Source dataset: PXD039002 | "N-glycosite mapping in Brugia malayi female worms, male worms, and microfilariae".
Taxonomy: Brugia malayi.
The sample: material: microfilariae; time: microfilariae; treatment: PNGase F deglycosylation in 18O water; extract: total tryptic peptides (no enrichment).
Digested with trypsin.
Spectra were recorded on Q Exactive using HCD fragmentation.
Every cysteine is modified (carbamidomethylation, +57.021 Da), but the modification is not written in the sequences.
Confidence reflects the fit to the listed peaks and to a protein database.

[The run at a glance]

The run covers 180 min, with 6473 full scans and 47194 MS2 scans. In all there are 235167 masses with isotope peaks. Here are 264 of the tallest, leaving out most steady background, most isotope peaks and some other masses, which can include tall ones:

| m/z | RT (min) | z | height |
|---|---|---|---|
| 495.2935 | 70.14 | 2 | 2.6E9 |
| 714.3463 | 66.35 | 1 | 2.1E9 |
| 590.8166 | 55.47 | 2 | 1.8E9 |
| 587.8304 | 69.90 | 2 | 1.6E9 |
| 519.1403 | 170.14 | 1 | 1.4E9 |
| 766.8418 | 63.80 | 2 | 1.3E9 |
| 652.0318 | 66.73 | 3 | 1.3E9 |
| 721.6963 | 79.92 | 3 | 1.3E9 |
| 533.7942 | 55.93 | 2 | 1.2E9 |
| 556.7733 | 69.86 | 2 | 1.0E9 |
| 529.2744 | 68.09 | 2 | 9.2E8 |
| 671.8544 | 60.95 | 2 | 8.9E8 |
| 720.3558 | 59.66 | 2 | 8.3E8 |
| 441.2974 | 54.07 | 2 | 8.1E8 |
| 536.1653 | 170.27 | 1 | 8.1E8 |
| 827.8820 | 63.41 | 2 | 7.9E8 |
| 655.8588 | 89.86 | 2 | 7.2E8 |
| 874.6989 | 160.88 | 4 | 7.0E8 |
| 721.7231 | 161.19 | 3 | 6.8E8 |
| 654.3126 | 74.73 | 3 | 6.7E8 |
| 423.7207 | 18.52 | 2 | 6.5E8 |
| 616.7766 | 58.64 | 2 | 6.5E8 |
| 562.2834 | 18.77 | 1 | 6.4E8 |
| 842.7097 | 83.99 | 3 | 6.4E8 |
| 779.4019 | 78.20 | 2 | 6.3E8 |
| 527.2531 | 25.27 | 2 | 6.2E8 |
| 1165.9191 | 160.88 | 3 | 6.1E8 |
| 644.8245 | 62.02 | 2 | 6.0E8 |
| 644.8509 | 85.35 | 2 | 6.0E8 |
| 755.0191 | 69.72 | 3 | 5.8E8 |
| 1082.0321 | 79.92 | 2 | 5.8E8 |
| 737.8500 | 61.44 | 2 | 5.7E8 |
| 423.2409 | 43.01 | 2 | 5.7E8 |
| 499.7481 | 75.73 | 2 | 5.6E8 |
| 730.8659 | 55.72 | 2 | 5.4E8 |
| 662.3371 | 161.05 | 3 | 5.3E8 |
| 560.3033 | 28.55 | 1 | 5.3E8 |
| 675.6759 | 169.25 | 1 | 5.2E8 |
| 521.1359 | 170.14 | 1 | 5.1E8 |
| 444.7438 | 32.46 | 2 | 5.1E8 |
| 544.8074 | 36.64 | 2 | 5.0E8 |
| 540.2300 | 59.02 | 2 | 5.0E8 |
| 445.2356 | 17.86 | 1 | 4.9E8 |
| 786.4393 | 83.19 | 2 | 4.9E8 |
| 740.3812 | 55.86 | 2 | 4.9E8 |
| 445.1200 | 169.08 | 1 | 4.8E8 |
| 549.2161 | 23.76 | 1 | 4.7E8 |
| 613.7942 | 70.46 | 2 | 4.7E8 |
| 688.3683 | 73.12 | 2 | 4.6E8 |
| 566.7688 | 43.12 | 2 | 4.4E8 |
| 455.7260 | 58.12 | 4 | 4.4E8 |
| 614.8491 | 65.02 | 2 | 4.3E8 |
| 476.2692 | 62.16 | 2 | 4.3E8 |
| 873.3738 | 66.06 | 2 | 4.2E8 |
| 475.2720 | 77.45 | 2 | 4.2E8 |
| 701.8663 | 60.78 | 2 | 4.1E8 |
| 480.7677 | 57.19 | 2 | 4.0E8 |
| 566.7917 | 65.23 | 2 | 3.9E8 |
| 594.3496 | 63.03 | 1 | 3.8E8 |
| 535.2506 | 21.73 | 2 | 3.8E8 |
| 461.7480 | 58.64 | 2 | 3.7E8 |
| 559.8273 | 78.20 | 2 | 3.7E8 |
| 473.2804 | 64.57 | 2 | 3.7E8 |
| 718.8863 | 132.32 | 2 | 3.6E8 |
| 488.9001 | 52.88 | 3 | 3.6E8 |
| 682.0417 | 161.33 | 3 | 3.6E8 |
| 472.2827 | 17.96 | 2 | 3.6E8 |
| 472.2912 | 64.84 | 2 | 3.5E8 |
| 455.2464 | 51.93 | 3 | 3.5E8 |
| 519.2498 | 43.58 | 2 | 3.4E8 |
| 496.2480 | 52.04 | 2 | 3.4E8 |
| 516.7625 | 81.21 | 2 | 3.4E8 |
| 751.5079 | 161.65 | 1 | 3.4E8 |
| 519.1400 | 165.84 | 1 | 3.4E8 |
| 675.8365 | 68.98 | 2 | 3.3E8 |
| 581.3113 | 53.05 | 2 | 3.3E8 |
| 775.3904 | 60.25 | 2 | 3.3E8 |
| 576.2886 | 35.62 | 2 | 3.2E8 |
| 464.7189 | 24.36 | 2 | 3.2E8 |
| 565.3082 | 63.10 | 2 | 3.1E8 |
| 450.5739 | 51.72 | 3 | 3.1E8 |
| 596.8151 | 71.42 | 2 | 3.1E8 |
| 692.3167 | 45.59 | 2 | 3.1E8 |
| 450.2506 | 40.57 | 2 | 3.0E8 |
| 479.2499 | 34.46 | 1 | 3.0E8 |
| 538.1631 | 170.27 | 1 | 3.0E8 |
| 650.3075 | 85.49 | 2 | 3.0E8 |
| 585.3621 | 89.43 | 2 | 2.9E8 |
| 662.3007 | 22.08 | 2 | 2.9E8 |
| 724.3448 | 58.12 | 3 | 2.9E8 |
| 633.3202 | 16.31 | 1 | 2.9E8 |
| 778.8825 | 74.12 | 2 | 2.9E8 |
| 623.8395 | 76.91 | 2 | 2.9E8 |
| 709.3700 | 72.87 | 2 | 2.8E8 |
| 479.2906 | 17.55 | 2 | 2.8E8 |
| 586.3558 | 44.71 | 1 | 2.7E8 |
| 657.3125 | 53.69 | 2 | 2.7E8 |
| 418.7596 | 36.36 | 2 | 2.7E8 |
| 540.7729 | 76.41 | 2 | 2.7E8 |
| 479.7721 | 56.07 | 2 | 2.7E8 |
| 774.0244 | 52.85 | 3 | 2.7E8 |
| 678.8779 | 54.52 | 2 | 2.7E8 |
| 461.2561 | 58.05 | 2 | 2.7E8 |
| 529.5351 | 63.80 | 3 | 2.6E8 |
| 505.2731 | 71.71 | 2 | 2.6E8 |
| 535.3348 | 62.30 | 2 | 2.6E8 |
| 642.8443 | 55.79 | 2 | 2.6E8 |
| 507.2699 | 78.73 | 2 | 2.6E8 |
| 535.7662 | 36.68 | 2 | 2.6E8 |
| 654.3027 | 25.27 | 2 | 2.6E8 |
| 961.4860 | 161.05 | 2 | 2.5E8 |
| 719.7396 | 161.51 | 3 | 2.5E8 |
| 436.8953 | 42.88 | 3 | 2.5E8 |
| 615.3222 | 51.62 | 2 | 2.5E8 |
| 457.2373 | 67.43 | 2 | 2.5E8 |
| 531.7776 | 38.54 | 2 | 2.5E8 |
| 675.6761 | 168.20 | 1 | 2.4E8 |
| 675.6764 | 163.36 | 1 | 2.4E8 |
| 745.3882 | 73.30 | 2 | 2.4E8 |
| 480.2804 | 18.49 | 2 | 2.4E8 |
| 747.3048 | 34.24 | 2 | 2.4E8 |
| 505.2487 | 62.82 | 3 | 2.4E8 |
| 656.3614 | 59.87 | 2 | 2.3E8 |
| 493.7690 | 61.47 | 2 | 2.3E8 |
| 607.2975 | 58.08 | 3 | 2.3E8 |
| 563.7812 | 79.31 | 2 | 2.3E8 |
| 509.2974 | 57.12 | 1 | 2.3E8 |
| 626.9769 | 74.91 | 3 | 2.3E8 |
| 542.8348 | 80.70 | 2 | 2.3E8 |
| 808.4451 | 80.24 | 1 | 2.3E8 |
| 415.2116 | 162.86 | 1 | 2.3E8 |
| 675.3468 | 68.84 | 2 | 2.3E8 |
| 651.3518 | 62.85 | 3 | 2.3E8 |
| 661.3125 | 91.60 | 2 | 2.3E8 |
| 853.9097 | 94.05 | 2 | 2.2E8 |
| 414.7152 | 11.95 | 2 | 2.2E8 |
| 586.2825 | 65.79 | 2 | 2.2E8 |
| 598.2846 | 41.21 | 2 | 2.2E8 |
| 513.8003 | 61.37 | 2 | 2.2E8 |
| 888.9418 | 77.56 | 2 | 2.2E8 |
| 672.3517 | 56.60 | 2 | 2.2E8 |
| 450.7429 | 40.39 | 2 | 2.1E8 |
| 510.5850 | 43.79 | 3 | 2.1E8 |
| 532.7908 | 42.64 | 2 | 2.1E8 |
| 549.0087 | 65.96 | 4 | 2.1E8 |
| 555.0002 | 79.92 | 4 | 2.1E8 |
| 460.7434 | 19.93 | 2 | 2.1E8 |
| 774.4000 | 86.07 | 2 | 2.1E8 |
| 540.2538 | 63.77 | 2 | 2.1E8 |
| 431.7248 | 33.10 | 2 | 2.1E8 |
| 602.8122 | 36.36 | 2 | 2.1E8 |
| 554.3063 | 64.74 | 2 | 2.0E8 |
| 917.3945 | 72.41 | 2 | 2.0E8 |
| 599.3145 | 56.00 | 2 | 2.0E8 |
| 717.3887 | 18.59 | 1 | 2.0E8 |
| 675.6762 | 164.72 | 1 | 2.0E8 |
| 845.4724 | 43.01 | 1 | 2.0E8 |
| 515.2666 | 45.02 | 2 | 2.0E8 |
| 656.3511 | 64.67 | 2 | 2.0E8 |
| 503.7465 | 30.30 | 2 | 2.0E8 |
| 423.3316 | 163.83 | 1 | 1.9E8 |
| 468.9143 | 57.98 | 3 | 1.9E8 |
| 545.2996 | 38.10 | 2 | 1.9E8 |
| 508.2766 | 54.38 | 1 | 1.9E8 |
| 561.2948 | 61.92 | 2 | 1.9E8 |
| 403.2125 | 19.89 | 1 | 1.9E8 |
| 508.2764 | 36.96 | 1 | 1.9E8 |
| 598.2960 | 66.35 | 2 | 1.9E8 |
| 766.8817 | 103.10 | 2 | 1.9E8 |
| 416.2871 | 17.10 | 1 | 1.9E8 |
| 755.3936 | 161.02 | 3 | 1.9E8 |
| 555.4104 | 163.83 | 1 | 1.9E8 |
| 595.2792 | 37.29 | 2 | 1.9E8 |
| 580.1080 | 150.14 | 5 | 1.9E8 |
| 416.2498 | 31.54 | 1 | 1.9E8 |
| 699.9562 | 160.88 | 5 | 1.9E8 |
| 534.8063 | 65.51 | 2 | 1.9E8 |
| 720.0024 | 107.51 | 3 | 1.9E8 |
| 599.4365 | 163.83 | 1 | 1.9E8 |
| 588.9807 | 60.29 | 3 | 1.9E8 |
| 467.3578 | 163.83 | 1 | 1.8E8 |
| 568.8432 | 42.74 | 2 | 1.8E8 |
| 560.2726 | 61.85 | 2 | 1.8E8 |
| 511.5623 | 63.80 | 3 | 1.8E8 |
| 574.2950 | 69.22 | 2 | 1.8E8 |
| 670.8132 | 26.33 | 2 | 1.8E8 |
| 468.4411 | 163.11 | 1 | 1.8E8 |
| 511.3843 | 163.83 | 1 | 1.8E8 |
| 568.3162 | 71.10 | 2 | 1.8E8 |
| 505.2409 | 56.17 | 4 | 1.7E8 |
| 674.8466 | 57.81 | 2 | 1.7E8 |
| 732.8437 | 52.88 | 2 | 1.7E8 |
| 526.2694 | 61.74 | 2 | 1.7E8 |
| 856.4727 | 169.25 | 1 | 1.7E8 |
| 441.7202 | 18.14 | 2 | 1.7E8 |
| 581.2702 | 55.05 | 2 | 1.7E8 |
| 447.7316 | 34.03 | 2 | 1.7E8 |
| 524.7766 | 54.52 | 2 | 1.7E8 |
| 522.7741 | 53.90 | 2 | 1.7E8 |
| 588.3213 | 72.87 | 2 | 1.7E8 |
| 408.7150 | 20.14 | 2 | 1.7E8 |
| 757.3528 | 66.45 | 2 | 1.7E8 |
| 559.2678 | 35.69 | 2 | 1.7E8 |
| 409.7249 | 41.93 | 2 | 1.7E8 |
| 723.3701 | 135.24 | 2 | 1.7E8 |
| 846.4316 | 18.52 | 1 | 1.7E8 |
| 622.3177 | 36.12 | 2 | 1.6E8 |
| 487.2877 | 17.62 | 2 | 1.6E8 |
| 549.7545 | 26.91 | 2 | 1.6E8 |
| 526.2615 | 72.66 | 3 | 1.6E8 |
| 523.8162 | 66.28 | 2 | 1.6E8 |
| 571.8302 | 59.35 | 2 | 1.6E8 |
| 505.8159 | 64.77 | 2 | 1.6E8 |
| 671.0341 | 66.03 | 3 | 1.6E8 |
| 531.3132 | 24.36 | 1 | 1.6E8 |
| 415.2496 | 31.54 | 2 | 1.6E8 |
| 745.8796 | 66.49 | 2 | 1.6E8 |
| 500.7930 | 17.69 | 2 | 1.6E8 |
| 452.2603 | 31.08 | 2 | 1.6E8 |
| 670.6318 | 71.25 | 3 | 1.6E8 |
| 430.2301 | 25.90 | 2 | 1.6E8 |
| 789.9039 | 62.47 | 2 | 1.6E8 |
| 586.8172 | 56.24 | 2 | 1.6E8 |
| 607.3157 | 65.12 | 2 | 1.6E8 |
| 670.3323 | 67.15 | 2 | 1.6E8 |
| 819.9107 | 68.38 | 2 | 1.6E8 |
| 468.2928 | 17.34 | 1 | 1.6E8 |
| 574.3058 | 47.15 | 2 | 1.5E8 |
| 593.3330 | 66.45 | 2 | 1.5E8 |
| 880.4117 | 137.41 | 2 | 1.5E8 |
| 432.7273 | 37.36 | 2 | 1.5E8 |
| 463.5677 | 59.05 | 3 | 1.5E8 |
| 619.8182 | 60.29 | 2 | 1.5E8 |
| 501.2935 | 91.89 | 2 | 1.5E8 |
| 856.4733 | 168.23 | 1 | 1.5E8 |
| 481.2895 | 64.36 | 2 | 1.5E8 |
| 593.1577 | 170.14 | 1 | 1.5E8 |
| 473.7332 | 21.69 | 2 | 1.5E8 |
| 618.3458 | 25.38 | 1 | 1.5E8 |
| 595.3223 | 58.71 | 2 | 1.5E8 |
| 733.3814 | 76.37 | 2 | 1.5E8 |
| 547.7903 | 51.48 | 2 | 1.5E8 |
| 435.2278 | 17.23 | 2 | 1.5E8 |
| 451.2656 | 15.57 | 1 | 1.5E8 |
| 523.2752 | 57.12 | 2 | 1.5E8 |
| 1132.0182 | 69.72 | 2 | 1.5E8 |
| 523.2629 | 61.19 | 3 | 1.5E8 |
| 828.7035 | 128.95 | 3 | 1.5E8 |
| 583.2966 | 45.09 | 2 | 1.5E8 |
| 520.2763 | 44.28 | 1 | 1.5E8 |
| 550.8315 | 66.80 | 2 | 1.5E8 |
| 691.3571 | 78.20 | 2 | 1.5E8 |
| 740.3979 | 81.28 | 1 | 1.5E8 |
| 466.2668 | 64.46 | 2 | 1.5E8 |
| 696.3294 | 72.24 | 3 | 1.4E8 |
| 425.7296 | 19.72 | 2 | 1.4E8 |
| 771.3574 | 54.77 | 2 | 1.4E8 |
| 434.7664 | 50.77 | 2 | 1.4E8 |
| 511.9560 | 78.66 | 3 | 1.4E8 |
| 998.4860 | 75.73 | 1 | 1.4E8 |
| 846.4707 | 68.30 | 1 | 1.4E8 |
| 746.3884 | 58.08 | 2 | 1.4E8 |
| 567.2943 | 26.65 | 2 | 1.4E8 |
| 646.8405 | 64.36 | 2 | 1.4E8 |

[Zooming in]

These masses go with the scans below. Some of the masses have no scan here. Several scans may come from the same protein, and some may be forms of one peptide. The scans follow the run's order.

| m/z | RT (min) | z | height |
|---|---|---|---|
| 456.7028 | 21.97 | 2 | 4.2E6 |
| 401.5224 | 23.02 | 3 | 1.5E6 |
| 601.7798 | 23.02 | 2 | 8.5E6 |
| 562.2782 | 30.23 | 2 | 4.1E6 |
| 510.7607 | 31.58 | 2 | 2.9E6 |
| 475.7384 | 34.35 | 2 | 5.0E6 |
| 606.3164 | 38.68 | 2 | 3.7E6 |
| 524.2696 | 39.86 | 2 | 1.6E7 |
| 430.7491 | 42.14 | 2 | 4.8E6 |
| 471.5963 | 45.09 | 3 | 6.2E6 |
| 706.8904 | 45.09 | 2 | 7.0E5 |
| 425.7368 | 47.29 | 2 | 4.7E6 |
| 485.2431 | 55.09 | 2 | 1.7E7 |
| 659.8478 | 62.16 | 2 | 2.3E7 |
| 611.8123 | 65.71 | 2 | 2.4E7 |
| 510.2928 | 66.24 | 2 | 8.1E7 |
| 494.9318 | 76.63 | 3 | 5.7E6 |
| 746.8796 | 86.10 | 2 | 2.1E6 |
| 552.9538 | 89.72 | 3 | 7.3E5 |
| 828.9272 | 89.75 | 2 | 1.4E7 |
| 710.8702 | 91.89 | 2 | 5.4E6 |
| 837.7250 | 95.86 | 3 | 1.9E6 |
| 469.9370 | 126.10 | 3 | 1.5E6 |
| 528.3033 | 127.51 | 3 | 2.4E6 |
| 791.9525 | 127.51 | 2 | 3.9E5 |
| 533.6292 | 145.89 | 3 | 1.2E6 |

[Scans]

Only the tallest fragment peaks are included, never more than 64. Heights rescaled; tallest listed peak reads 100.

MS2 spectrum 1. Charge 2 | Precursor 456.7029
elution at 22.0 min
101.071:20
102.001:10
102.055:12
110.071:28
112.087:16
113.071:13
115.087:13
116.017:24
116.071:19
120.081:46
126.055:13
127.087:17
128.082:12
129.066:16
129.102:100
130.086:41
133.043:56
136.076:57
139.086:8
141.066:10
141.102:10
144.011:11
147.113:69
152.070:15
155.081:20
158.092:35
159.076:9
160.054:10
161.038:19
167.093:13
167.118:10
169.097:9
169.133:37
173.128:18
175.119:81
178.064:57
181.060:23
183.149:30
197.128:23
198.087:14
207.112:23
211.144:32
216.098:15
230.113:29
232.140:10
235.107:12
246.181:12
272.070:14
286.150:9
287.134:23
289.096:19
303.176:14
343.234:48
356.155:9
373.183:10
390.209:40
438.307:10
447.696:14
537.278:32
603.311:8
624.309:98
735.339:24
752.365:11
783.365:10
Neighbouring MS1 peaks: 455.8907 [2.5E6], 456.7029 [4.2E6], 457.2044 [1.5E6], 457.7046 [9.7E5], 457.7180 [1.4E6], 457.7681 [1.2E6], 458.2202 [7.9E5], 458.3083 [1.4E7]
Peptide matches:
* CQSFSQR	near certain
Identified fragments: 101.071 is immonium Q; 112.087 is immonium R-NH3; 120.081 is immonium F; 133.043 is a1; 158.092 is y1-NH3; 175.119 is y1; 272.070 is b2-NH3; 286.150 is y2-NH3; 289.096 is b2; 303.176 is y2; 373.183 is y3-NH3; 390.209 is y3; 447.696 is parent-H2O 2+; 537.278 is y4; 624.309 is y5; 735.339 is y6-NH3; 752.365 is y6

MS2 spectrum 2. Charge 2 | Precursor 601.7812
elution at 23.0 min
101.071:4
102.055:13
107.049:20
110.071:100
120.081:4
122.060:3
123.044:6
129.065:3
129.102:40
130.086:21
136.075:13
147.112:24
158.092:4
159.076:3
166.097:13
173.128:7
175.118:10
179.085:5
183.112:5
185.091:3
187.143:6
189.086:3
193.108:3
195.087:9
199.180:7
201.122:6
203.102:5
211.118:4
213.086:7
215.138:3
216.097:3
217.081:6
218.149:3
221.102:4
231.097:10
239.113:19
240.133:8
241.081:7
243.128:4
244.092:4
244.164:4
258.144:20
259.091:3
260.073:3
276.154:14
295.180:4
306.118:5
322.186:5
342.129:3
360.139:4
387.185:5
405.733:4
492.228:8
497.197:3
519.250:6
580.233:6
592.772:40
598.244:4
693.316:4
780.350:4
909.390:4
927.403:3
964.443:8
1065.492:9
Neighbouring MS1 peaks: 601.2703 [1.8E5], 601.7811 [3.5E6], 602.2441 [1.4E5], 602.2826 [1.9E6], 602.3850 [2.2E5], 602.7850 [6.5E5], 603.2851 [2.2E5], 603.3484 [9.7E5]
Peptide matches:
* HTEETISEEK	near certain
Identified fragments: 102.055 is immonium E; 110.071 is immonium H; 129.102 is y1-H2O; 130.086 is y1-NH3; 147.112 is y1; 173.128 is internal IS-CO; 183.112 is internal IS-H2O; 187.143 is internal TI-CO; 189.086 is internal SE-CO; 201.122 is internal IS; 203.102 is internal TE-CO; 211.118 is a2; 213.086 is internal TE-H2O; 215.138 is internal TI; 217.081 is internal SE; 221.102 is b2-H2O; 231.097 is internal TE; 239.113 is b2; 241.081 is internal EE-H2O; 258.144 is y2-H2O; 259.091 is internal EE; 276.154 is y2; 342.129 is internal TEE-H2O; 360.139 is internal TEE; 387.185 is y3-H2O; 492.228 is y4; 497.197 is b4; 580.233 is b5-H2O; 592.772 is parent-H2O 2+; 598.244 is b5; 693.316 is b6-H2O; 780.350 is b7-H2O; 909.390 is b8-H2O; 927.403 is b8; 964.443 is y8; 1065.492 is y9

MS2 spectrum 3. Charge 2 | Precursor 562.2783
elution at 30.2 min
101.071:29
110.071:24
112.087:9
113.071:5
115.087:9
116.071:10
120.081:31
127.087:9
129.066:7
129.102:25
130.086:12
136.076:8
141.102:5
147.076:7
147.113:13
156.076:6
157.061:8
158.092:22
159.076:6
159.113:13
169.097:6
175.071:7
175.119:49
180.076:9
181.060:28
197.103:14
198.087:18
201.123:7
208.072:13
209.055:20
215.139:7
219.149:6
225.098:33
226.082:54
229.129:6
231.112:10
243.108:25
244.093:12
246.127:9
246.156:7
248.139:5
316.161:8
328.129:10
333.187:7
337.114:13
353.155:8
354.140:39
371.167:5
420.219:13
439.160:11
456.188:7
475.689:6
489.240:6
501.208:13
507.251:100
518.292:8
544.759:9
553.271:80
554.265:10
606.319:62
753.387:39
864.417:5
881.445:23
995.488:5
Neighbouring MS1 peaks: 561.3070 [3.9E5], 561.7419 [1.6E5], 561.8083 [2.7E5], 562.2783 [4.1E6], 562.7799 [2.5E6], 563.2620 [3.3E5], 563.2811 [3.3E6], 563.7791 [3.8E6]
Peptide matches:
* QNQFVSSSAR	near certain
Identified fragments: 101.071 is a1; 112.087 is immonium R-NH3; 120.081 is immonium F; 147.076 is internal SS-CO; 157.061 is internal SS-H2O; 158.092 is y1-NH3; 159.076 is internal SA; 175.071 is internal SS; 175.119 is y1; 225.098 is b2-H2O; 226.082 is b2-NH3; 229.129 is y2-NH3; 243.108 is b2; 246.156 is y2; 316.161 is y3-NH3; 333.187 is y3; 353.155 is b3-H2O; 354.140 is b3-NH3; 371.167 is b3; 420.219 is y4; 489.240 is y5-H2O; 501.208 is b4-NH3; 507.251 is y5; 553.271 is parent-H2O 2+; 606.319 is y6; 753.387 is y7; 864.417 is y8-NH3; 881.445 is y8; 995.488 is y9

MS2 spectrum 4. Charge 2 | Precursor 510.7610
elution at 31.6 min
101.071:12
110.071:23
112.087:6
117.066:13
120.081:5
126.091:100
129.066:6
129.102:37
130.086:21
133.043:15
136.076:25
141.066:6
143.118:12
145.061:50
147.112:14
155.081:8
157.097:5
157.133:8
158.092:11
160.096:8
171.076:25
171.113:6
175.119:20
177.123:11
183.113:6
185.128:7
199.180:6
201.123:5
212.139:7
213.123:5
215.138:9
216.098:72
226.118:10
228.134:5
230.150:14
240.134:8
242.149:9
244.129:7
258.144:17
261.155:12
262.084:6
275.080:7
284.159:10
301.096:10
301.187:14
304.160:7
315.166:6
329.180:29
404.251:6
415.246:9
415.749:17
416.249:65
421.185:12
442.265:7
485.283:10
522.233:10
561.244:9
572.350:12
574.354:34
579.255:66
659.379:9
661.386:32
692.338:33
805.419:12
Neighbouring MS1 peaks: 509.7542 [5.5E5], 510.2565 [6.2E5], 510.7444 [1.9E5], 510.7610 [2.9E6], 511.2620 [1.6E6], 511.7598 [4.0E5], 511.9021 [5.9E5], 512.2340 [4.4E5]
Peptide matches:
* SGALIGTCNK	near certain
Identified fragments: 117.066 is a2; 129.102 is y1-H2O; 130.086 is y1-NH3; 133.043 is immonium C(cam); 145.061 is b2; 147.112 is y1; 216.098 is b3; 242.149 is internal GAL; 244.129 is y2-NH3; 261.155 is y2; 301.187 is a4; 329.180 is b4; 421.185 is y3; 442.265 is b5; 522.233 is y4; 561.244 is y5-H2O; 579.255 is y5; 692.338 is y6; 805.419 is y7

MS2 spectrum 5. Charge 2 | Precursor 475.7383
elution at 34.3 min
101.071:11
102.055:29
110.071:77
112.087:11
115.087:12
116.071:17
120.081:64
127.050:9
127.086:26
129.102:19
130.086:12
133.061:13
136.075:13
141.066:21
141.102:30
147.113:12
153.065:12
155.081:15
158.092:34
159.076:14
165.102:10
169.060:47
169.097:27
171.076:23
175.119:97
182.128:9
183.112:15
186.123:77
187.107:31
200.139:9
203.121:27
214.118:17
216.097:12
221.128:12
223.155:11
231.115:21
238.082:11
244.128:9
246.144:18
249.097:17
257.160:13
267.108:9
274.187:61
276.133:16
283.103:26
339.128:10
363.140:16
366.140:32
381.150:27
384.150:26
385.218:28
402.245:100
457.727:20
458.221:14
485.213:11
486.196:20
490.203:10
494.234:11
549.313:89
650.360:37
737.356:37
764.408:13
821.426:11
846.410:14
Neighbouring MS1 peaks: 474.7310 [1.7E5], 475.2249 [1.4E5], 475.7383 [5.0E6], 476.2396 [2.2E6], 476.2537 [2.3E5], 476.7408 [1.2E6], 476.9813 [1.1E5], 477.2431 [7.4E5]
Peptide matches:
* EGNTFQVR	near certain
Identified fragments: 101.071 is immonium Q; 102.055 is a1; 112.087 is immonium R-NH3; 120.081 is immonium F; 158.092 is y1-NH3; 159.076 is a2; 169.060 is b2-H2O; 175.119 is y1; 216.097 is internal NT; 257.160 is y2-NH3; 274.187 is y2; 276.133 is internal FQ; 283.103 is b3-H2O; 384.150 is b4-H2O; 385.218 is y3-NH3; 402.245 is y3; 549.313 is y4; 650.360 is y5; 764.408 is y6; 821.426 is y7

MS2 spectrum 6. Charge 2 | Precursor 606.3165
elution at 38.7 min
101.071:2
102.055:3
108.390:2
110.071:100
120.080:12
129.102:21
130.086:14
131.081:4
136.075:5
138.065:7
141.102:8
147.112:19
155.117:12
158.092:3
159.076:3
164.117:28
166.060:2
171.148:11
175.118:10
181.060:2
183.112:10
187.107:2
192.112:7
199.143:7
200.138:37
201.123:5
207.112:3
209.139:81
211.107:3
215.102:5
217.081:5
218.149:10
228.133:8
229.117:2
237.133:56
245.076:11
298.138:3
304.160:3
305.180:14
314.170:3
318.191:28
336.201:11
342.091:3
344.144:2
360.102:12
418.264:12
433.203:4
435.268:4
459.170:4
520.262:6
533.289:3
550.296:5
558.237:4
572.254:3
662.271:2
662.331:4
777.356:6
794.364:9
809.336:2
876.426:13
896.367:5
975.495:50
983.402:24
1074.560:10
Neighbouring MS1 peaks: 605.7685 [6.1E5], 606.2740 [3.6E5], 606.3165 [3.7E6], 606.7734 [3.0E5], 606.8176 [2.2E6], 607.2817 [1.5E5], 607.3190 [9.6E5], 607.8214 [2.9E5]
Peptide matches:
* HVVVDEDLSAK	near certain
Identified fragments: 102.055 is immonium E; 110.071 is immonium H; 129.102 is y1-H2O; 130.086 is y1-NH3; 131.081 is internal SA-CO; 147.112 is y1; 159.076 is internal SA; 171.148 is internal VV-CO; 187.107 is internal VD-CO; 199.143 is internal VV; 200.138 is y2-H2O; 201.123 is y2-NH3; 209.139 is a2; 215.102 is internal VD; 217.081 is internal DE-CO; 218.149 is y2; 229.117 is internal DL; 237.133 is b2; 245.076 is internal DE; 305.180 is y3; 314.170 is internal VVD; 318.191 is b3-H2O; 336.201 is b3; 342.091 is internal DED-H2O; 344.144 is internal VDE; 360.102 is internal DED; 418.264 is y4; 435.268 is b4; 459.170 is internal VDED; 533.289 is y5; 550.296 is b5; 662.331 is y6; 777.356 is y7; 794.364 is b7; 876.426 is y8; 975.495 is y9; 1074.560 is y10
Looks chimeric with: NISSFNDEER (2+), giving 175.118 is y1; 228.133 is b2; 304.160 is y2; 433.203 is y3; 662.271 is y5; 809.336 is y6; 896.367 is y7; 983.402 is y8

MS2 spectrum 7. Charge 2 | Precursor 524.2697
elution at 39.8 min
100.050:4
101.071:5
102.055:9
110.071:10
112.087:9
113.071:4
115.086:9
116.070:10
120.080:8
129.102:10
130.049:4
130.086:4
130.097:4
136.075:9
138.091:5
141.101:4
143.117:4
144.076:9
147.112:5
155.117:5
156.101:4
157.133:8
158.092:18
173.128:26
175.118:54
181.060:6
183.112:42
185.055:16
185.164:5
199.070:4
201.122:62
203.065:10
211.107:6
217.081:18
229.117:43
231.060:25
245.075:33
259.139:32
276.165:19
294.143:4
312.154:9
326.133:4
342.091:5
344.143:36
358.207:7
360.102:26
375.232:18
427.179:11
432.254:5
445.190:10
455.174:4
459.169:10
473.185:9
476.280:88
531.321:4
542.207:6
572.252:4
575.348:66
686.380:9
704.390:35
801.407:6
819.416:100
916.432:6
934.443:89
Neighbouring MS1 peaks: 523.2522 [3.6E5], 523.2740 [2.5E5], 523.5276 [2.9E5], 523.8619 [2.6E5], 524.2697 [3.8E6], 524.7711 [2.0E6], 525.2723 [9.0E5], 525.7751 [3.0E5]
Peptide matches:
* IDDEVTVTR	near certain
Identified fragments: 102.055 is immonium E; 112.087 is immonium R-NH3; 158.092 is y1-NH3; 175.118 is y1; 201.122 is a2; 203.065 is internal DD-CO; 211.107 is b2-H2O; 217.081 is internal DE-CO; 229.117 is b2; 231.060 is internal DD; 245.075 is internal DE; 259.139 is y2-NH3; 276.165 is y2; 326.133 is b3-H2O; 342.091 is internal DDE-H2O; 344.143 is b3; 358.207 is y3-NH3; 360.102 is internal DDE; 375.232 is y3; 445.190 is a4; 455.174 is b4-H2O; 459.169 is internal DDEV; 473.185 is b4; 476.280 is y4; 572.252 is b5; 575.348 is y5; 686.380 is y6-H2O; 704.390 is y6; 801.407 is y7-H2O; 819.416 is y7; 916.432 is y8-H2O; 934.443 is y8

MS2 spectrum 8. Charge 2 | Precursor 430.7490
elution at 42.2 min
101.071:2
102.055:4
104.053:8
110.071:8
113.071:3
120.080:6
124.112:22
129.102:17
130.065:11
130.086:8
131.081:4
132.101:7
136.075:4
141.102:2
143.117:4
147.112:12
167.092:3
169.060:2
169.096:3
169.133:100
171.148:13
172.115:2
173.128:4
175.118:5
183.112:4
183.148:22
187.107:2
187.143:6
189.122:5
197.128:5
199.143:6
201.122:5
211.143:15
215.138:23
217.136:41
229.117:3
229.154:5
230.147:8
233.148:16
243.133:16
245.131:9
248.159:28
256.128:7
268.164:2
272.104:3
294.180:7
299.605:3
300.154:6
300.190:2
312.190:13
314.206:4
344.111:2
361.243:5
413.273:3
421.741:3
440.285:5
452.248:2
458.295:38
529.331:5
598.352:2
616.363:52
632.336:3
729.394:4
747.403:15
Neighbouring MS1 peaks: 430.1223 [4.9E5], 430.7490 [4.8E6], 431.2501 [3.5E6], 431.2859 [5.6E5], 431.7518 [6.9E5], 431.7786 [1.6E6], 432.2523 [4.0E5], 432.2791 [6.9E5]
Peptide matches:
* LMSAPLTK	near certain
Identified fragments: 104.053 is immonium M; 129.102 is y1-H2O; 130.086 is y1-NH3; 147.112 is y1; 217.136 is a2; 230.147 is y2-H2O; 245.131 is b2; 248.159 is y2; 256.128 is internal SAP; 294.180 is internal PLT-H2O; 312.190 is internal PLT; 361.243 is y3; 421.741 is parent-H2O 2+; 440.285 is y4-H2O; 458.295 is y4; 529.331 is y5; 598.352 is y6-H2O; 616.363 is y6; 729.394 is y7-H2O; 747.403 is y7

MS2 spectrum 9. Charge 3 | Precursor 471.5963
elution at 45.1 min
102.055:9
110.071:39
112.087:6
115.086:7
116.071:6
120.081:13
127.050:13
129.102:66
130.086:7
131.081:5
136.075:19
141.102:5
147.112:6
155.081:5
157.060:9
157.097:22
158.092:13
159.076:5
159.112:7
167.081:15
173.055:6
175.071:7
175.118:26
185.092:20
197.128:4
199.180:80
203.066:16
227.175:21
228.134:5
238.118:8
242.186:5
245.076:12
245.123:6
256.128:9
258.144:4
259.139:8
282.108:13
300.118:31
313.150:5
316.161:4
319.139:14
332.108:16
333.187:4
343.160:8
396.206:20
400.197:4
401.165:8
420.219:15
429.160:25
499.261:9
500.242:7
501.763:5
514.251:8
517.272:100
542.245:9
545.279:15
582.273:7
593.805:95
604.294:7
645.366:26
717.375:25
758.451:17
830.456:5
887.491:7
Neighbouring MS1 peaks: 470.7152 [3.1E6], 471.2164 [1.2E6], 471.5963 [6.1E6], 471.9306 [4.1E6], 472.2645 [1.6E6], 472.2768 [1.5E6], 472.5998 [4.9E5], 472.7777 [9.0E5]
Peptide matches:
* ILPSDELKPSASR	near certain
Identified fragments: 102.055 is immonium E; 112.087 is immonium R-NH3; 131.081 is internal SA-CO; 157.097 is internal PS-CO; 158.092 is y1-NH3; 159.076 is internal SA; 167.081 is internal PS-H2O; 175.071 is internal SD-CO; 175.118 is y1; 185.092 is internal PS; 199.180 is a2; 203.066 is internal SD; 227.175 is b2; 238.118 is internal PSA-H2O; 242.186 is internal LK; 245.076 is internal DE; 245.123 is y2-NH3; 256.128 is internal PSA; 259.139 is y5 2+; 282.108 is internal PSD-H2O; 300.118 is internal PSD; 316.161 is y3-NH3; 332.108 is internal SDE; 333.187 is y3; 343.160 is internal PSAS; 396.206 is y11 3+; 420.219 is y4; 429.160 is internal PSDE; 499.261 is y5-H2O; 500.242 is y5-NH3; 501.763 is y9 2+; 517.272 is y5; 542.245 is internal PSDEL; 545.279 is y10 2+; 593.805 is y11 2+; 645.366 is y6; 758.451 is y7; 887.491 is y8

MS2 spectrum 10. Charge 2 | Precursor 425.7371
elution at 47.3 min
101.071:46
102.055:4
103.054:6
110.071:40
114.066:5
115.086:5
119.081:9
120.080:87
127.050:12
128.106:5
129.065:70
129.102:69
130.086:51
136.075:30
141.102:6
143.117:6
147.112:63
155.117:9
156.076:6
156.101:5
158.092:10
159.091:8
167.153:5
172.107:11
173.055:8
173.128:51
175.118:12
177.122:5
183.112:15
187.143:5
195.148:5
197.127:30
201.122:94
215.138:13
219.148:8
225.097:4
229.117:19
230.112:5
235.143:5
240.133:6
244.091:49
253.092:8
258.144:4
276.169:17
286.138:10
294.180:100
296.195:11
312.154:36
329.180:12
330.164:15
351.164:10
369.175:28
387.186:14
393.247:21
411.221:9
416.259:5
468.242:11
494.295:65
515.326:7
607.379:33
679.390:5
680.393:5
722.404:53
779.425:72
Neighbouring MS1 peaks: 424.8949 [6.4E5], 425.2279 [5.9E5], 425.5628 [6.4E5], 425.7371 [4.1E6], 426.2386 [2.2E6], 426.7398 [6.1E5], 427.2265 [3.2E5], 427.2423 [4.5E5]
Peptide matches:
* AGDITVFK	near certain
Identified fragments: 101.071 is a2; 120.080 is immonium F; 129.065 is b2; 129.102 is y1-H2O; 130.086 is y1-NH3; 147.112 is y1; 173.055 is internal GD; 173.128 is internal TV-CO; 183.112 is internal TV-H2O; 187.143 is internal IT-CO; 197.127 is internal IT-H2O; 201.122 is internal TV; 215.138 is internal IT; 229.117 is internal DI; 244.091 is b3; 276.169 is y2-H2O; 286.138 is internal GDI; 294.180 is y2; 312.154 is internal DIT-H2O; 330.164 is internal DIT; 387.186 is internal GDIT; 393.247 is y3; 494.295 is y4; 607.379 is y5; 722.404 is y6; 779.425 is y7

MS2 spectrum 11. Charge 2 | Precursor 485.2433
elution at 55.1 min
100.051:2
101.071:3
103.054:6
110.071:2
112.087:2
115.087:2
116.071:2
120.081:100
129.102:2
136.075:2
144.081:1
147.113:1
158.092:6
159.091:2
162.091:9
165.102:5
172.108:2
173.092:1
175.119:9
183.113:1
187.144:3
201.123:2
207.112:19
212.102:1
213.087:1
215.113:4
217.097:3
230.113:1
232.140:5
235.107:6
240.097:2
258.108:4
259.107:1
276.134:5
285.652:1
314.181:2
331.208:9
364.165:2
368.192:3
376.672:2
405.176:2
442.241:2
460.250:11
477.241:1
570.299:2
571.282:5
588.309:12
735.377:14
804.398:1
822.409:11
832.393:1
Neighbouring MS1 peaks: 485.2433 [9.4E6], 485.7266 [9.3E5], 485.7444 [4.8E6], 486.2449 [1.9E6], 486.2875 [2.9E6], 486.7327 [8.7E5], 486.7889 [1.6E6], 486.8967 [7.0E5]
Peptide matches:
* FSFQEVGR	near certain
Identified fragments: 101.071 is immonium Q; 112.087 is immonium R-NH3; 120.081 is immonium F; 158.092 is y1-NH3; 175.119 is y1; 207.112 is a2; 215.113 is y2-NH3; 217.097 is b2-H2O; 230.113 is internal QE-CO; 232.140 is y2; 235.107 is b2; 240.097 is internal QE-H2O; 258.108 is internal QE; 276.134 is internal FQ; 285.652 is y5-H2O 2+; 314.181 is y3-NH3; 331.208 is y3; 364.165 is b3-H2O; 368.192 is y6 2+; 405.176 is internal FQE; 442.241 is y4-H2O; 460.250 is y4; 570.299 is y5-H2O; 571.282 is y5-NH3; 588.309 is y5; 735.377 is y6; 804.398 is y7-H2O; 822.409 is y7

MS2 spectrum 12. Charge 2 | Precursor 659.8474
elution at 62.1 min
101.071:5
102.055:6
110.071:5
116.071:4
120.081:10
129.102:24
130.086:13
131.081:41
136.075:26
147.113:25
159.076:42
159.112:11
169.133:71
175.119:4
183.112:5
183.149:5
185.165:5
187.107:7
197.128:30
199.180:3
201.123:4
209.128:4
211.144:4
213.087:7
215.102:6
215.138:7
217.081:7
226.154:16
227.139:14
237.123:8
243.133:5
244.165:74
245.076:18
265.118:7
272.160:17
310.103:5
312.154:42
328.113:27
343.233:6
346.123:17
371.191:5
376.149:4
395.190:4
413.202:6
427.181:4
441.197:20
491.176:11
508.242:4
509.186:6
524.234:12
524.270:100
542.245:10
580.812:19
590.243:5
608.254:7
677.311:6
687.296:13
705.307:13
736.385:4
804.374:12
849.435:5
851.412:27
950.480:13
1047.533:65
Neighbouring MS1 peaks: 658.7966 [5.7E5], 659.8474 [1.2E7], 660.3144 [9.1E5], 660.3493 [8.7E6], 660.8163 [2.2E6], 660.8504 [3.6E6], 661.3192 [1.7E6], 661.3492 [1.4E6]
Peptide matches:
* IEQVEIVTMEK	likely
Identified fragments: 101.071 is immonium Q; 102.055 is immonium E; 129.102 is y1-H2O; 130.086 is y1-NH3; 147.113 is y1; 215.138 is a2; 243.133 is b2; 371.191 is b3; 508.242 is y4; 849.435 is y7

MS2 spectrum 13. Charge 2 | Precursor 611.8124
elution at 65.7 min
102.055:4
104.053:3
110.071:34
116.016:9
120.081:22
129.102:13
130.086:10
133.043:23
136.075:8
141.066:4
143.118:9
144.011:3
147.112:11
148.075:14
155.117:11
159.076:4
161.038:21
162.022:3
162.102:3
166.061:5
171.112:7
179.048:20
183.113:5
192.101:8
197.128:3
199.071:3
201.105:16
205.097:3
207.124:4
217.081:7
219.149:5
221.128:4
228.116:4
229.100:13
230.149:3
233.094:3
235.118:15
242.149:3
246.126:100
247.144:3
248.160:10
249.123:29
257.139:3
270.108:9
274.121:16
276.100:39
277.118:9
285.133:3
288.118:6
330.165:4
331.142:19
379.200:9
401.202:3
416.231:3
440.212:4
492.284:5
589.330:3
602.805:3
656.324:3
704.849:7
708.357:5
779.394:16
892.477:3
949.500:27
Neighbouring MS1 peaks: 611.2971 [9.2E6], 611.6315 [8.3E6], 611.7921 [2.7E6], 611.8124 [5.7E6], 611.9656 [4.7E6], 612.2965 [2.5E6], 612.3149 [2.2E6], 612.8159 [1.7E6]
Peptide matches:
* CIGIASEIMTK	near certain
Identified fragments: 102.055 is immonium E; 104.053 is immonium M; 129.102 is y1-H2O; 130.086 is y1-NH3; 133.043 is a1; 147.112 is y1; 230.149 is y2-H2O; 242.149 is internal GIA; 246.126 is a2; 248.160 is y2; 270.108 is internal ASE-H2O; 274.121 is b2; 288.118 is internal ASE; 330.165 is internal SEI; 331.142 is b3; 379.200 is y3; 401.202 is internal IASE; 492.284 is y4; 602.805 is parent-H2O 2+; 708.357 is y6; 779.394 is y7; 892.477 is y8; 949.500 is y9

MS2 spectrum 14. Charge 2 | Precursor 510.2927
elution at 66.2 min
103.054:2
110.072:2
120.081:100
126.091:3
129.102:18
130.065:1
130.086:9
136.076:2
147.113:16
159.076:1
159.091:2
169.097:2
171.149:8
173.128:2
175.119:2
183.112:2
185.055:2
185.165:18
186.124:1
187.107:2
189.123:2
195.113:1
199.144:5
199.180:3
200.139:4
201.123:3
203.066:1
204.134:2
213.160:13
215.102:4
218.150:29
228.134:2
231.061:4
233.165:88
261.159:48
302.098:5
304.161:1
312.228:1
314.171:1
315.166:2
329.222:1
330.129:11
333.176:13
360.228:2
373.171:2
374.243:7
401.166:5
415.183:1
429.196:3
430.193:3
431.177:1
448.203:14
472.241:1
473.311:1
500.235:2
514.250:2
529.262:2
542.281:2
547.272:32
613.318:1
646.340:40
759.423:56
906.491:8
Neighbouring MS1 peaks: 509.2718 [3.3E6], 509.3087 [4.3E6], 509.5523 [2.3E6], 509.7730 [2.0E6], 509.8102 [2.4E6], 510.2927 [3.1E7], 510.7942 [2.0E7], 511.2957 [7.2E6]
Peptide matches:
* LFIVVDDAK	near certain
Identified fragments: 120.081 is immonium F; 129.102 is y1-H2O; 130.086 is y1-NH3; 147.113 is y1; 171.149 is internal VV-CO; 185.165 is internal IV-CO; 187.107 is internal VD-CO; 199.144 is internal VV; 200.139 is y2-H2O; 201.123 is y2-NH3; 203.066 is internal DD-CO; 213.160 is internal IV; 215.102 is internal VD; 218.150 is y2; 231.061 is internal DD; 233.165 is a2; 261.159 is b2; 302.098 is internal DDA; 312.228 is internal IVV; 314.171 is internal VVD; 315.166 is y3-H2O; 330.129 is internal VDD; 333.176 is y3; 360.228 is internal FIV; 374.243 is b3; 401.166 is internal VDDA; 429.196 is internal VVDD; 430.193 is y4-H2O; 431.177 is y4-NH3; 448.203 is y4; 473.311 is b4; 529.262 is y5-H2O; 547.272 is y5; 646.340 is y6; 759.423 is y7; 906.491 is y8

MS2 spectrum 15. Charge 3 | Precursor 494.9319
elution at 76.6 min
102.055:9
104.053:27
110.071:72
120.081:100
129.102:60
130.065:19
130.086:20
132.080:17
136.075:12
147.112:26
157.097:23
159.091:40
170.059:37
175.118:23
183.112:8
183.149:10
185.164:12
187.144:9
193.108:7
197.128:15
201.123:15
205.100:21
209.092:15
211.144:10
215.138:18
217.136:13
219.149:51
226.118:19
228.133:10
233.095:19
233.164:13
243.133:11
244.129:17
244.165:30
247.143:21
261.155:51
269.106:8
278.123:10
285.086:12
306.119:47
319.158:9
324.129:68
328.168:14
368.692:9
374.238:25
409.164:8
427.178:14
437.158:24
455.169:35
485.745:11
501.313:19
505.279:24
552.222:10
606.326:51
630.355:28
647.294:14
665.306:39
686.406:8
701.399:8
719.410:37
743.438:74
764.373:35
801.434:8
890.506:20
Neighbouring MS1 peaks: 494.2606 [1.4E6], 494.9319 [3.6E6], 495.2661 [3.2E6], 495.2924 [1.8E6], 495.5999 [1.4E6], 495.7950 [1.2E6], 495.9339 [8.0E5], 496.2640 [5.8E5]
Peptide matches:
* EGHMPLVLTMINK	near certain
Identified fragments: 102.055 is a1; 104.053 is immonium M; 110.071 is immonium H; 129.102 is y1-H2O; 130.086 is y1-NH3; 147.112 is y1; 183.149 is internal PL-CO; 187.144 is internal LT-CO; 197.128 is internal LT-H2O; 205.100 is internal TM-CO; 211.144 is internal PL; 215.138 is internal LT; 228.133 is internal IN; 233.095 is internal TM; 244.129 is y2-NH3; 261.155 is y2; 269.106 is internal HM; 306.119 is b3-H2O; 324.129 is b3; 374.238 is y3; 427.178 is a4; 437.158 is b4-H2O; 455.169 is b4; 505.279 is y4; 552.222 is b5; 606.326 is y5; 647.294 is b6-H2O; 665.306 is b6; 701.399 is y6-H2O; 719.410 is y6; 764.373 is b7

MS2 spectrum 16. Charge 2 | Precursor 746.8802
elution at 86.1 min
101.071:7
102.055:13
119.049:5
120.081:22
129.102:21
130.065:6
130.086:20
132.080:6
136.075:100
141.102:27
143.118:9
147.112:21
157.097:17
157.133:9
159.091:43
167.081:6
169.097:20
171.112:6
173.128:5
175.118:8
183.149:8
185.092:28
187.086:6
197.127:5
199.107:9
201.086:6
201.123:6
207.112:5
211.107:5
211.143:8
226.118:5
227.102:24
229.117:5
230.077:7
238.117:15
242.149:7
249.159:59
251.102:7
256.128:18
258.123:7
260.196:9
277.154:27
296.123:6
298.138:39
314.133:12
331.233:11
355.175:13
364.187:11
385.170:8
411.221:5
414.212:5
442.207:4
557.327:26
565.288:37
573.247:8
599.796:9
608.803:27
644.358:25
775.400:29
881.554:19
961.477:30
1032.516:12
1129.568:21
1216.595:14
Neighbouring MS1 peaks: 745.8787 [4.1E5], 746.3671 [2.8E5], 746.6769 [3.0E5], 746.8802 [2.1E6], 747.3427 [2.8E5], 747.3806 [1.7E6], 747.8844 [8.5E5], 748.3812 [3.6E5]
Peptide matches:
* LYSPAWMSPEALK	near certain
Identified fragments: 102.055 is immonium E; 129.102 is y1-H2O; 130.086 is y1-NH3; 136.075 is immonium Y; 141.102 is internal PA-CO; 147.112 is y1; 157.097 is internal SP-CO; 159.091 is immonium W; 167.081 is internal SP-H2O; 169.097 is internal PA; 185.092 is internal SP; 199.107 is internal PE-CO; 201.086 is internal EA; 227.102 is internal PE; 238.117 is internal SPA-H2O; 249.159 is a2; 251.102 is internal YS; 256.128 is internal SPA; 258.123 is internal AW; 260.196 is y2; 277.154 is b2; 296.123 is internal SPE-H2O; 298.138 is internal PEA; 314.133 is internal SPE; 331.233 is y3; 355.175 is internal PAW; 364.187 is b3; 385.170 is internal SPEA; 411.221 is internal PEAL; 442.207 is internal SPAW; 557.327 is y5; 565.288 is y10 2+; 573.247 is internal PAWMS; 599.796 is y11-H2O 2+; 608.803 is y11 2+; 644.358 is y6; 775.400 is y7; 961.477 is y8; 1032.516 is y9; 1129.568 is y10; 1216.595 is y11

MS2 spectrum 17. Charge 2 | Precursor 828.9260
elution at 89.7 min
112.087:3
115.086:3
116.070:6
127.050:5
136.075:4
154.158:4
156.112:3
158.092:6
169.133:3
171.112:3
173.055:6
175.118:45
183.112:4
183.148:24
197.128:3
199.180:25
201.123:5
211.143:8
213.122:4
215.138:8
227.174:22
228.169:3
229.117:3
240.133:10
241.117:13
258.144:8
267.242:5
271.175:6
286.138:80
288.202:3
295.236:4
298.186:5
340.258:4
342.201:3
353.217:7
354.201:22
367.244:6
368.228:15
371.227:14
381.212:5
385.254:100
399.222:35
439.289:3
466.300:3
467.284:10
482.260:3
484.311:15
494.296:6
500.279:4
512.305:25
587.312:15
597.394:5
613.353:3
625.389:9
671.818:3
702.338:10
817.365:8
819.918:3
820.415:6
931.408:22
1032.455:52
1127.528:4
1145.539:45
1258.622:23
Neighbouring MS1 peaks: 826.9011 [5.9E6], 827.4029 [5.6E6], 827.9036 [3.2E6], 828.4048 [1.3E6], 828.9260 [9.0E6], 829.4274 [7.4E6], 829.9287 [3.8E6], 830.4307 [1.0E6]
Peptide matches:
* GDLLLLTNDDSDPIR	near certain
Identified fragments: 112.087 is immonium R-NH3; 158.092 is y1-NH3; 173.055 is b2; 175.118 is y1; 183.148 is internal PI-CO; 197.128 is internal LT-H2O; 199.180 is internal LL-CO; 201.123 is internal DL-CO; 211.143 is internal PI; 215.138 is internal LT; 227.174 is internal LL; 229.117 is internal DL; 258.144 is a3; 271.175 is y2-NH3; 286.138 is b3; 288.202 is y2; 340.258 is internal LLL; 342.201 is internal DLL; 367.244 is y3-H2O; 368.228 is y3-NH3; 371.227 is a4; 381.212 is b4-H2O; 385.254 is y3; 399.222 is b4; 484.311 is a5; 494.296 is b5-H2O; 500.279 is y4; 512.305 is b5; 587.312 is y5; 597.394 is a6; 625.389 is b6; 702.338 is y6; 817.365 is y7; 819.918 is parent-H2O 2+; 820.415 is parent-NH3 2+; 931.408 is y8; 1032.455 is y9; 1127.528 is y10-H2O; 1145.539 is y10; 1258.622 is y11

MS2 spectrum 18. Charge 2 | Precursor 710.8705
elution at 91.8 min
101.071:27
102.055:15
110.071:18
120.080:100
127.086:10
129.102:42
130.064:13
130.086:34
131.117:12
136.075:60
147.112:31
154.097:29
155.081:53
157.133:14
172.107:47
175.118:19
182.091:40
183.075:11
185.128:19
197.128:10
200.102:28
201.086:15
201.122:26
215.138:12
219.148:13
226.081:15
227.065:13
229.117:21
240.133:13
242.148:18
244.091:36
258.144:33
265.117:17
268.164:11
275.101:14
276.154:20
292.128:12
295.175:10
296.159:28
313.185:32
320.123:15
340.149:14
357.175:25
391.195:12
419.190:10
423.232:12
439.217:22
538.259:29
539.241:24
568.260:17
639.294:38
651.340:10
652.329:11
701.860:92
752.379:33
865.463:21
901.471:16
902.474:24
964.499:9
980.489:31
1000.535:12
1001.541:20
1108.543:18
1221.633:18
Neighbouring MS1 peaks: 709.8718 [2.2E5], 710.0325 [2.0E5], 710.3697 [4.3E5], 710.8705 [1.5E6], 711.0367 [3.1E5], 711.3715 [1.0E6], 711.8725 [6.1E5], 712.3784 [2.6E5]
Peptide matches:
* QALQDLLAEYEK	near certain
Identified fragments: 101.071 is a1; 102.055 is immonium E; 129.102 is y1-H2O; 130.086 is y1-NH3; 136.075 is immonium Y; 147.112 is y1; 157.133 is internal AL-CO; 172.107 is a2; 182.091 is b2-H2O; 183.075 is b2-NH3; 185.128 is internal AL; 200.102 is b2; 201.086 is internal AE; 201.122 is internal DL-CO; 229.117 is internal DL; 242.148 is internal LQ; 244.091 is internal QD; 258.144 is y2-H2O; 276.154 is y2; 295.175 is b3-H2O; 296.159 is b3-NH3; 313.185 is b3; 357.175 is internal LQD; 423.232 is b4-H2O; 439.217 is y3; 538.259 is b5-H2O; 539.241 is b5-NH3; 568.260 is y4; 639.294 is y5; 651.340 is b6-H2O; 652.329 is b6-NH3; 701.860 is parent-H2O 2+; 752.379 is y6; 865.463 is y7; 964.499 is b9-H2O; 980.489 is y8; 1108.543 is y9; 1221.633 is y10

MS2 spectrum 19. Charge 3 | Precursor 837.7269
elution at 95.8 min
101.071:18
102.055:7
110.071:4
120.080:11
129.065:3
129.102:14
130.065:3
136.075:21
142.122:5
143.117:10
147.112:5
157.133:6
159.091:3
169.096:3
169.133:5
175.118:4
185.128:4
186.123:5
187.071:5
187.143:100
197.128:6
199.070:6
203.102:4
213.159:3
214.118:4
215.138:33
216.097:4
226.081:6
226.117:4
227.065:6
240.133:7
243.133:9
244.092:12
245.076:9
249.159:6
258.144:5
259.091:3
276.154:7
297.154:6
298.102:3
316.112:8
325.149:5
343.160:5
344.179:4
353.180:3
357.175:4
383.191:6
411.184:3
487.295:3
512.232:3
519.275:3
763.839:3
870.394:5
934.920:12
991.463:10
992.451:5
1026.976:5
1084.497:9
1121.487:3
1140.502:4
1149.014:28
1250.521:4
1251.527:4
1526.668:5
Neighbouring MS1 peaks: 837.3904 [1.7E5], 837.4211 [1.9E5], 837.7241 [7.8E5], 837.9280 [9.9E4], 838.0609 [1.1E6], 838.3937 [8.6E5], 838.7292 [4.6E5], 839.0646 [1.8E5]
Peptide matches:
* TLEDAIENVYIEETNEEKDEK	near certain
Identified fragments: 102.055 is immonium E; 129.102 is y1-H2O; 136.075 is immonium Y; 147.112 is y1; 157.133 is internal AI-CO; 185.128 is internal AI; 186.123 is internal NV-CO; 187.071 is internal DA; 187.143 is a2; 197.128 is b2-H2O; 214.118 is internal NV; 215.138 is b2; 216.097 is internal TN; 226.081 is internal EN-H2O; 227.065 is internal ED-H2O; 243.133 is internal LE; 244.092 is internal EN; 245.076 is internal ED; 258.144 is y2-H2O; 259.091 is internal EE; 276.154 is y2; 298.102 is internal EDA-H2O; 316.112 is internal EDA; 325.149 is internal ENV-H2O; 343.160 is internal ENV; 344.179 is b3; 357.175 is internal IEN; 512.232 is b5-H2O; 519.275 is y4; 763.839 is y12 2+; 870.394 is y14 2+; 934.920 is y15 2+; 991.463 is y16 2+; 992.451 is y8; 1026.976 is y17 2+; 1084.497 is y18 2+; 1121.487 is y9; 1140.502 is y19-NH3 2+; 1149.014 is y19 2+; 1250.521 is y10; 1251.527 is y10 iso1; 1526.668 is y12

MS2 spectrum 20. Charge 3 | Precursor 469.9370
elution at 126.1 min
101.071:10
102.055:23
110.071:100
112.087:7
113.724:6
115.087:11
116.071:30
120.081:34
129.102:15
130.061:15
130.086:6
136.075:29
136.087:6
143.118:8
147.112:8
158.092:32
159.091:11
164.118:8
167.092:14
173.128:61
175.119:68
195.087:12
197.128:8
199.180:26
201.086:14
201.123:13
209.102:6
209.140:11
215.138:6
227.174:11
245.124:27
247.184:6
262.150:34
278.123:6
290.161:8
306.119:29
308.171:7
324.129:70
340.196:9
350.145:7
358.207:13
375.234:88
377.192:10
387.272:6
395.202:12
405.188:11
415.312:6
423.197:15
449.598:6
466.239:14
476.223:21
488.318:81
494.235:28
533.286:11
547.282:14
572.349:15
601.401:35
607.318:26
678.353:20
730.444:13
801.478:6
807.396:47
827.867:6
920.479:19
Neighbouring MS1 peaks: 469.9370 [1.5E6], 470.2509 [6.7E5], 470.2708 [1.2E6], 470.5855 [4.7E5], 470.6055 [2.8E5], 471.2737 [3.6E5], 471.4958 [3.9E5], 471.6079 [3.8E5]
Peptide matches:
* EGHVAIAELLLSR	near certain
Identified fragments: 102.055 is a1; 110.071 is immonium H; 112.087 is immonium R-NH3; 158.092 is y1-NH3; 167.092 is internal GH-CO; 173.128 is internal LS-CO; 175.119 is y1; 195.087 is internal GH; 199.180 is internal LL-CO; 201.086 is internal AE; 201.123 is internal LS; 227.174 is internal LL; 245.124 is y2-NH3; 262.150 is y2; 306.119 is b3-H2O; 308.171 is internal HVA; 324.129 is b3; 358.207 is y3-NH3; 375.234 is y3; 395.202 is a4; 405.188 is b4-H2O; 423.197 is b4; 466.239 is a5; 476.223 is b5-H2O; 488.318 is y4; 494.235 is b5; 601.401 is y5; 607.318 is b6; 678.353 is b7; 730.444 is y6; 801.478 is y7; 807.396 is b8; 920.479 is b9

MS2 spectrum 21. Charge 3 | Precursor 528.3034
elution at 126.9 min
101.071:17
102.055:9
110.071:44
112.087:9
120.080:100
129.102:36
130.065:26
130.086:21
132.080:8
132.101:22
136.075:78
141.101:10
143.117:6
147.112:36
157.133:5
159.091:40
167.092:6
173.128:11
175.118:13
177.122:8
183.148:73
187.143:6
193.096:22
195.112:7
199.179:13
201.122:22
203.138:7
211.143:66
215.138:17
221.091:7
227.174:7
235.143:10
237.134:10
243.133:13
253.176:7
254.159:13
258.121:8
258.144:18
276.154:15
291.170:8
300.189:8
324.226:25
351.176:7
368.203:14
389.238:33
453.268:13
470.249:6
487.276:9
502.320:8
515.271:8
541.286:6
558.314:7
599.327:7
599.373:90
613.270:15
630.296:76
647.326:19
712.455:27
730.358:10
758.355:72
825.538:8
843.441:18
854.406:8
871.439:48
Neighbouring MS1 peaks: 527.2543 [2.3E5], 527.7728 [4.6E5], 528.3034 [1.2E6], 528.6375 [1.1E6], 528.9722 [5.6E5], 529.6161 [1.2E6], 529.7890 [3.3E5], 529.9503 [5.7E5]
Peptide matches:
* RPNFDQIIPILEK	near certain
Identified fragments: 101.071 is immonium Q; 102.055 is immonium E; 112.087 is immonium R-NH3; 120.080 is immonium F; 129.102 is y1-H2O; 130.086 is y1-NH3; 147.112 is y1; 183.148 is internal IP-CO; 199.179 is internal II-CO; 211.143 is internal IP; 215.138 is internal LE-CO; 227.174 is internal II; 237.134 is b2-NH3; 243.133 is internal LE; 254.159 is b2; 258.144 is y2-H2O; 276.154 is y2; 300.189 is y5 2+; 324.226 is internal IIP; 351.176 is b3-NH3; 368.203 is b3; 389.238 is y3; 453.268 is internal PILE; 487.276 is a4; 502.320 is y4; 515.271 is b4; 541.286 is b9 2+; 599.373 is y5; 613.270 is b5-NH3; 630.296 is b5; 712.455 is y6; 730.358 is a6; 758.355 is b6; 825.538 is y7; 843.441 is a7; 854.406 is b7-NH3; 871.439 is b7

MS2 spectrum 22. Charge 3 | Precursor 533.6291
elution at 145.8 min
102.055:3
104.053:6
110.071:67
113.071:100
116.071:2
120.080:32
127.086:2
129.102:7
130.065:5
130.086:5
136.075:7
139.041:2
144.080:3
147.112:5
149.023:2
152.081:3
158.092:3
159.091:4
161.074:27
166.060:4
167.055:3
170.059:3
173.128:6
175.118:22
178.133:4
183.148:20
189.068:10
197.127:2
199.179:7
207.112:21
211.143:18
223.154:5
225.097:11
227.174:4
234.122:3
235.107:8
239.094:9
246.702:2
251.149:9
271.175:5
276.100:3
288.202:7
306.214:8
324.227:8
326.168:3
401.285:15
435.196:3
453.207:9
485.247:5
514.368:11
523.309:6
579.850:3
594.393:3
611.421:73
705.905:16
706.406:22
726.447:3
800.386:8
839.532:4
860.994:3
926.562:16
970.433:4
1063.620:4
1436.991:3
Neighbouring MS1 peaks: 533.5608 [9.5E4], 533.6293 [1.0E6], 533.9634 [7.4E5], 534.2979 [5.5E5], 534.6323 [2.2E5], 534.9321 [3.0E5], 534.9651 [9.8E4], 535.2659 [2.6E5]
Peptide matches:
* GMSFLHSLDPLILR	near certain
Identified fragments: 104.053 is immonium M; 110.071 is immonium H; 120.080 is immonium F; 158.092 is y1-NH3; 161.074 is a2; 175.118 is y1; 183.148 is internal PL-CO; 189.068 is b2; 199.179 is internal LI-CO; 207.112 is internal SF-CO; 211.143 is internal PL; 223.154 is internal LH-CO; 225.097 is internal HS; 227.174 is internal LI; 235.107 is internal SF; 251.149 is internal LH; 271.175 is y2-NH3; 276.100 is b3; 288.202 is y2; 306.214 is y5 2+; 324.227 is internal PLI; 326.168 is internal LDP; 401.285 is y3; 453.207 is internal HSLD; 485.247 is internal SFLH; 514.368 is y4; 523.309 is y9-H2O 2+; 579.850 is y10-H2O 2+; 594.393 is y5-NH3; 611.421 is y5; 705.905 is y12 2+; 706.406 is y12 2+ iso1; 726.447 is y6; 839.532 is y7; 926.562 is y8; 970.433 is b9-H2O; 1063.620 is y9

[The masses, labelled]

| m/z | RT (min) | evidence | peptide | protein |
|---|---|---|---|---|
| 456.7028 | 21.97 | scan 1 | CQSFSQR | Bm10277 (A0A0H5S820) |
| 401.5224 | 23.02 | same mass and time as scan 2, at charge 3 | HTEETISEEK | bma-rpl-26 |
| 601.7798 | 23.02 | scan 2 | HTEETISEEK | bma-rpl-26 |
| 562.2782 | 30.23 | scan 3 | QNQFVSSSAR | bma-rpl-26 |
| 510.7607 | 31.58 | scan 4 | SGALIGTCNK | bma-pat-4 |
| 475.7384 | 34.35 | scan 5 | EGNTFQVR | bma-pat-4 |
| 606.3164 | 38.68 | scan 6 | HVVVDEDLSAK | bma-pat-4 |
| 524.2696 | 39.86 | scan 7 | IDDEVTVTR | bma-rpl-26 |
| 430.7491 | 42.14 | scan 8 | LMSAPLTK | bma-rpl-26 |
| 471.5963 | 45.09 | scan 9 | ILPSDELKPSASR | Bm10277 (A0A0H5S820) |
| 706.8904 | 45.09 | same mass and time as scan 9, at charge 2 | ILPSDELKPSASR | Bm10277 (A0A0H5S820) |
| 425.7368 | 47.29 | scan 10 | AGDITVFK | bma-sec-11 |
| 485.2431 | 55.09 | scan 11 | FSFQEVGR | bma-pat-4 |
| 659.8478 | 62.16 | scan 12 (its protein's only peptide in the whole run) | IEQVEIVTMEK (uncertain) | Bm6067, isoform b (A0A0J9Y119), if the peptide is right (rests on one peptide) |
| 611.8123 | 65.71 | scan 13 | CIGIASEIMTK | Bm3648 (A0A0H5S870) |
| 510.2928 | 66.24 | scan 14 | LFIVVDDAK | Bm3648 (A0A0H5S870) |
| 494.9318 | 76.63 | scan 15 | EGHMPLVLTMINK | Bm3648 (A0A0H5S870) |
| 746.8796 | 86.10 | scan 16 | LYSPAWMSPEALK | bma-pat-4 |
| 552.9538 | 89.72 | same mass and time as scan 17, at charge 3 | GDLLLLTNDDSDPIR | bma-sec-11 |
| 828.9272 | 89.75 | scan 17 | GDLLLLTNDDSDPIR | bma-sec-11 |
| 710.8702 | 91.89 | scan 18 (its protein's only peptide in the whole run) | QALQDLLAEYEK | bma-hmp-1 (rests on one peptide) |
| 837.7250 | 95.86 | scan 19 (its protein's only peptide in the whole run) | TLEDAIENVYIEETNEEKDEK | Bma-tag-65 (rests on one peptide) |
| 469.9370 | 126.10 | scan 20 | EGHVAIAELLLSR | bma-pat-4 |
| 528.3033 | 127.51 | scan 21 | RPNFDQIIPILEK | bma-pat-4 |
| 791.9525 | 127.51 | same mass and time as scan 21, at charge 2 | RPNFDQIIPILEK | bma-pat-4 |
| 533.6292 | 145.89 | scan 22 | GMSFLHSLDPLILR | bma-pat-4 |

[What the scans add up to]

- Scans 1 and 9: 2 peptides of Bm10277 (Bm10277, A0A0H5S820). These scans cover residues 57-69 and 140-146 of its 252 residues.
- Scans 2, 3, 7 and 8: 4 peptides of 60S ribosomal protein L26, putative (bma-rpl-26, A0A1I9GCN2). These scans cover residues 3-12, 29-36, 51-59 and 136-145 of its 147 residues.
- Scans 4, 5, 6, 11, 16, 20, 21 and 22: 8 peptides of BMA-PAT-4 (bma-pat-4, A0A0H5S8R0). These scans cover residues 27-34, 61-73, 139-148, 319-332, 339-349, 357-377 and 451-463 of its 467 residues.
- Scans 10 and 17: 2 peptides of Signal peptidase complex catalytic subunit SEC11 (bma-sec-11, A0A0J9Y5K5). These scans cover residues 66-88 of its 182 residues.
- Scans 13, 14 and 15: 3 peptides of Bm3648 (Bm3648, A0A0H5S870). These scans cover residues 327-339, 456-466 and 471-479 of its 481 residues.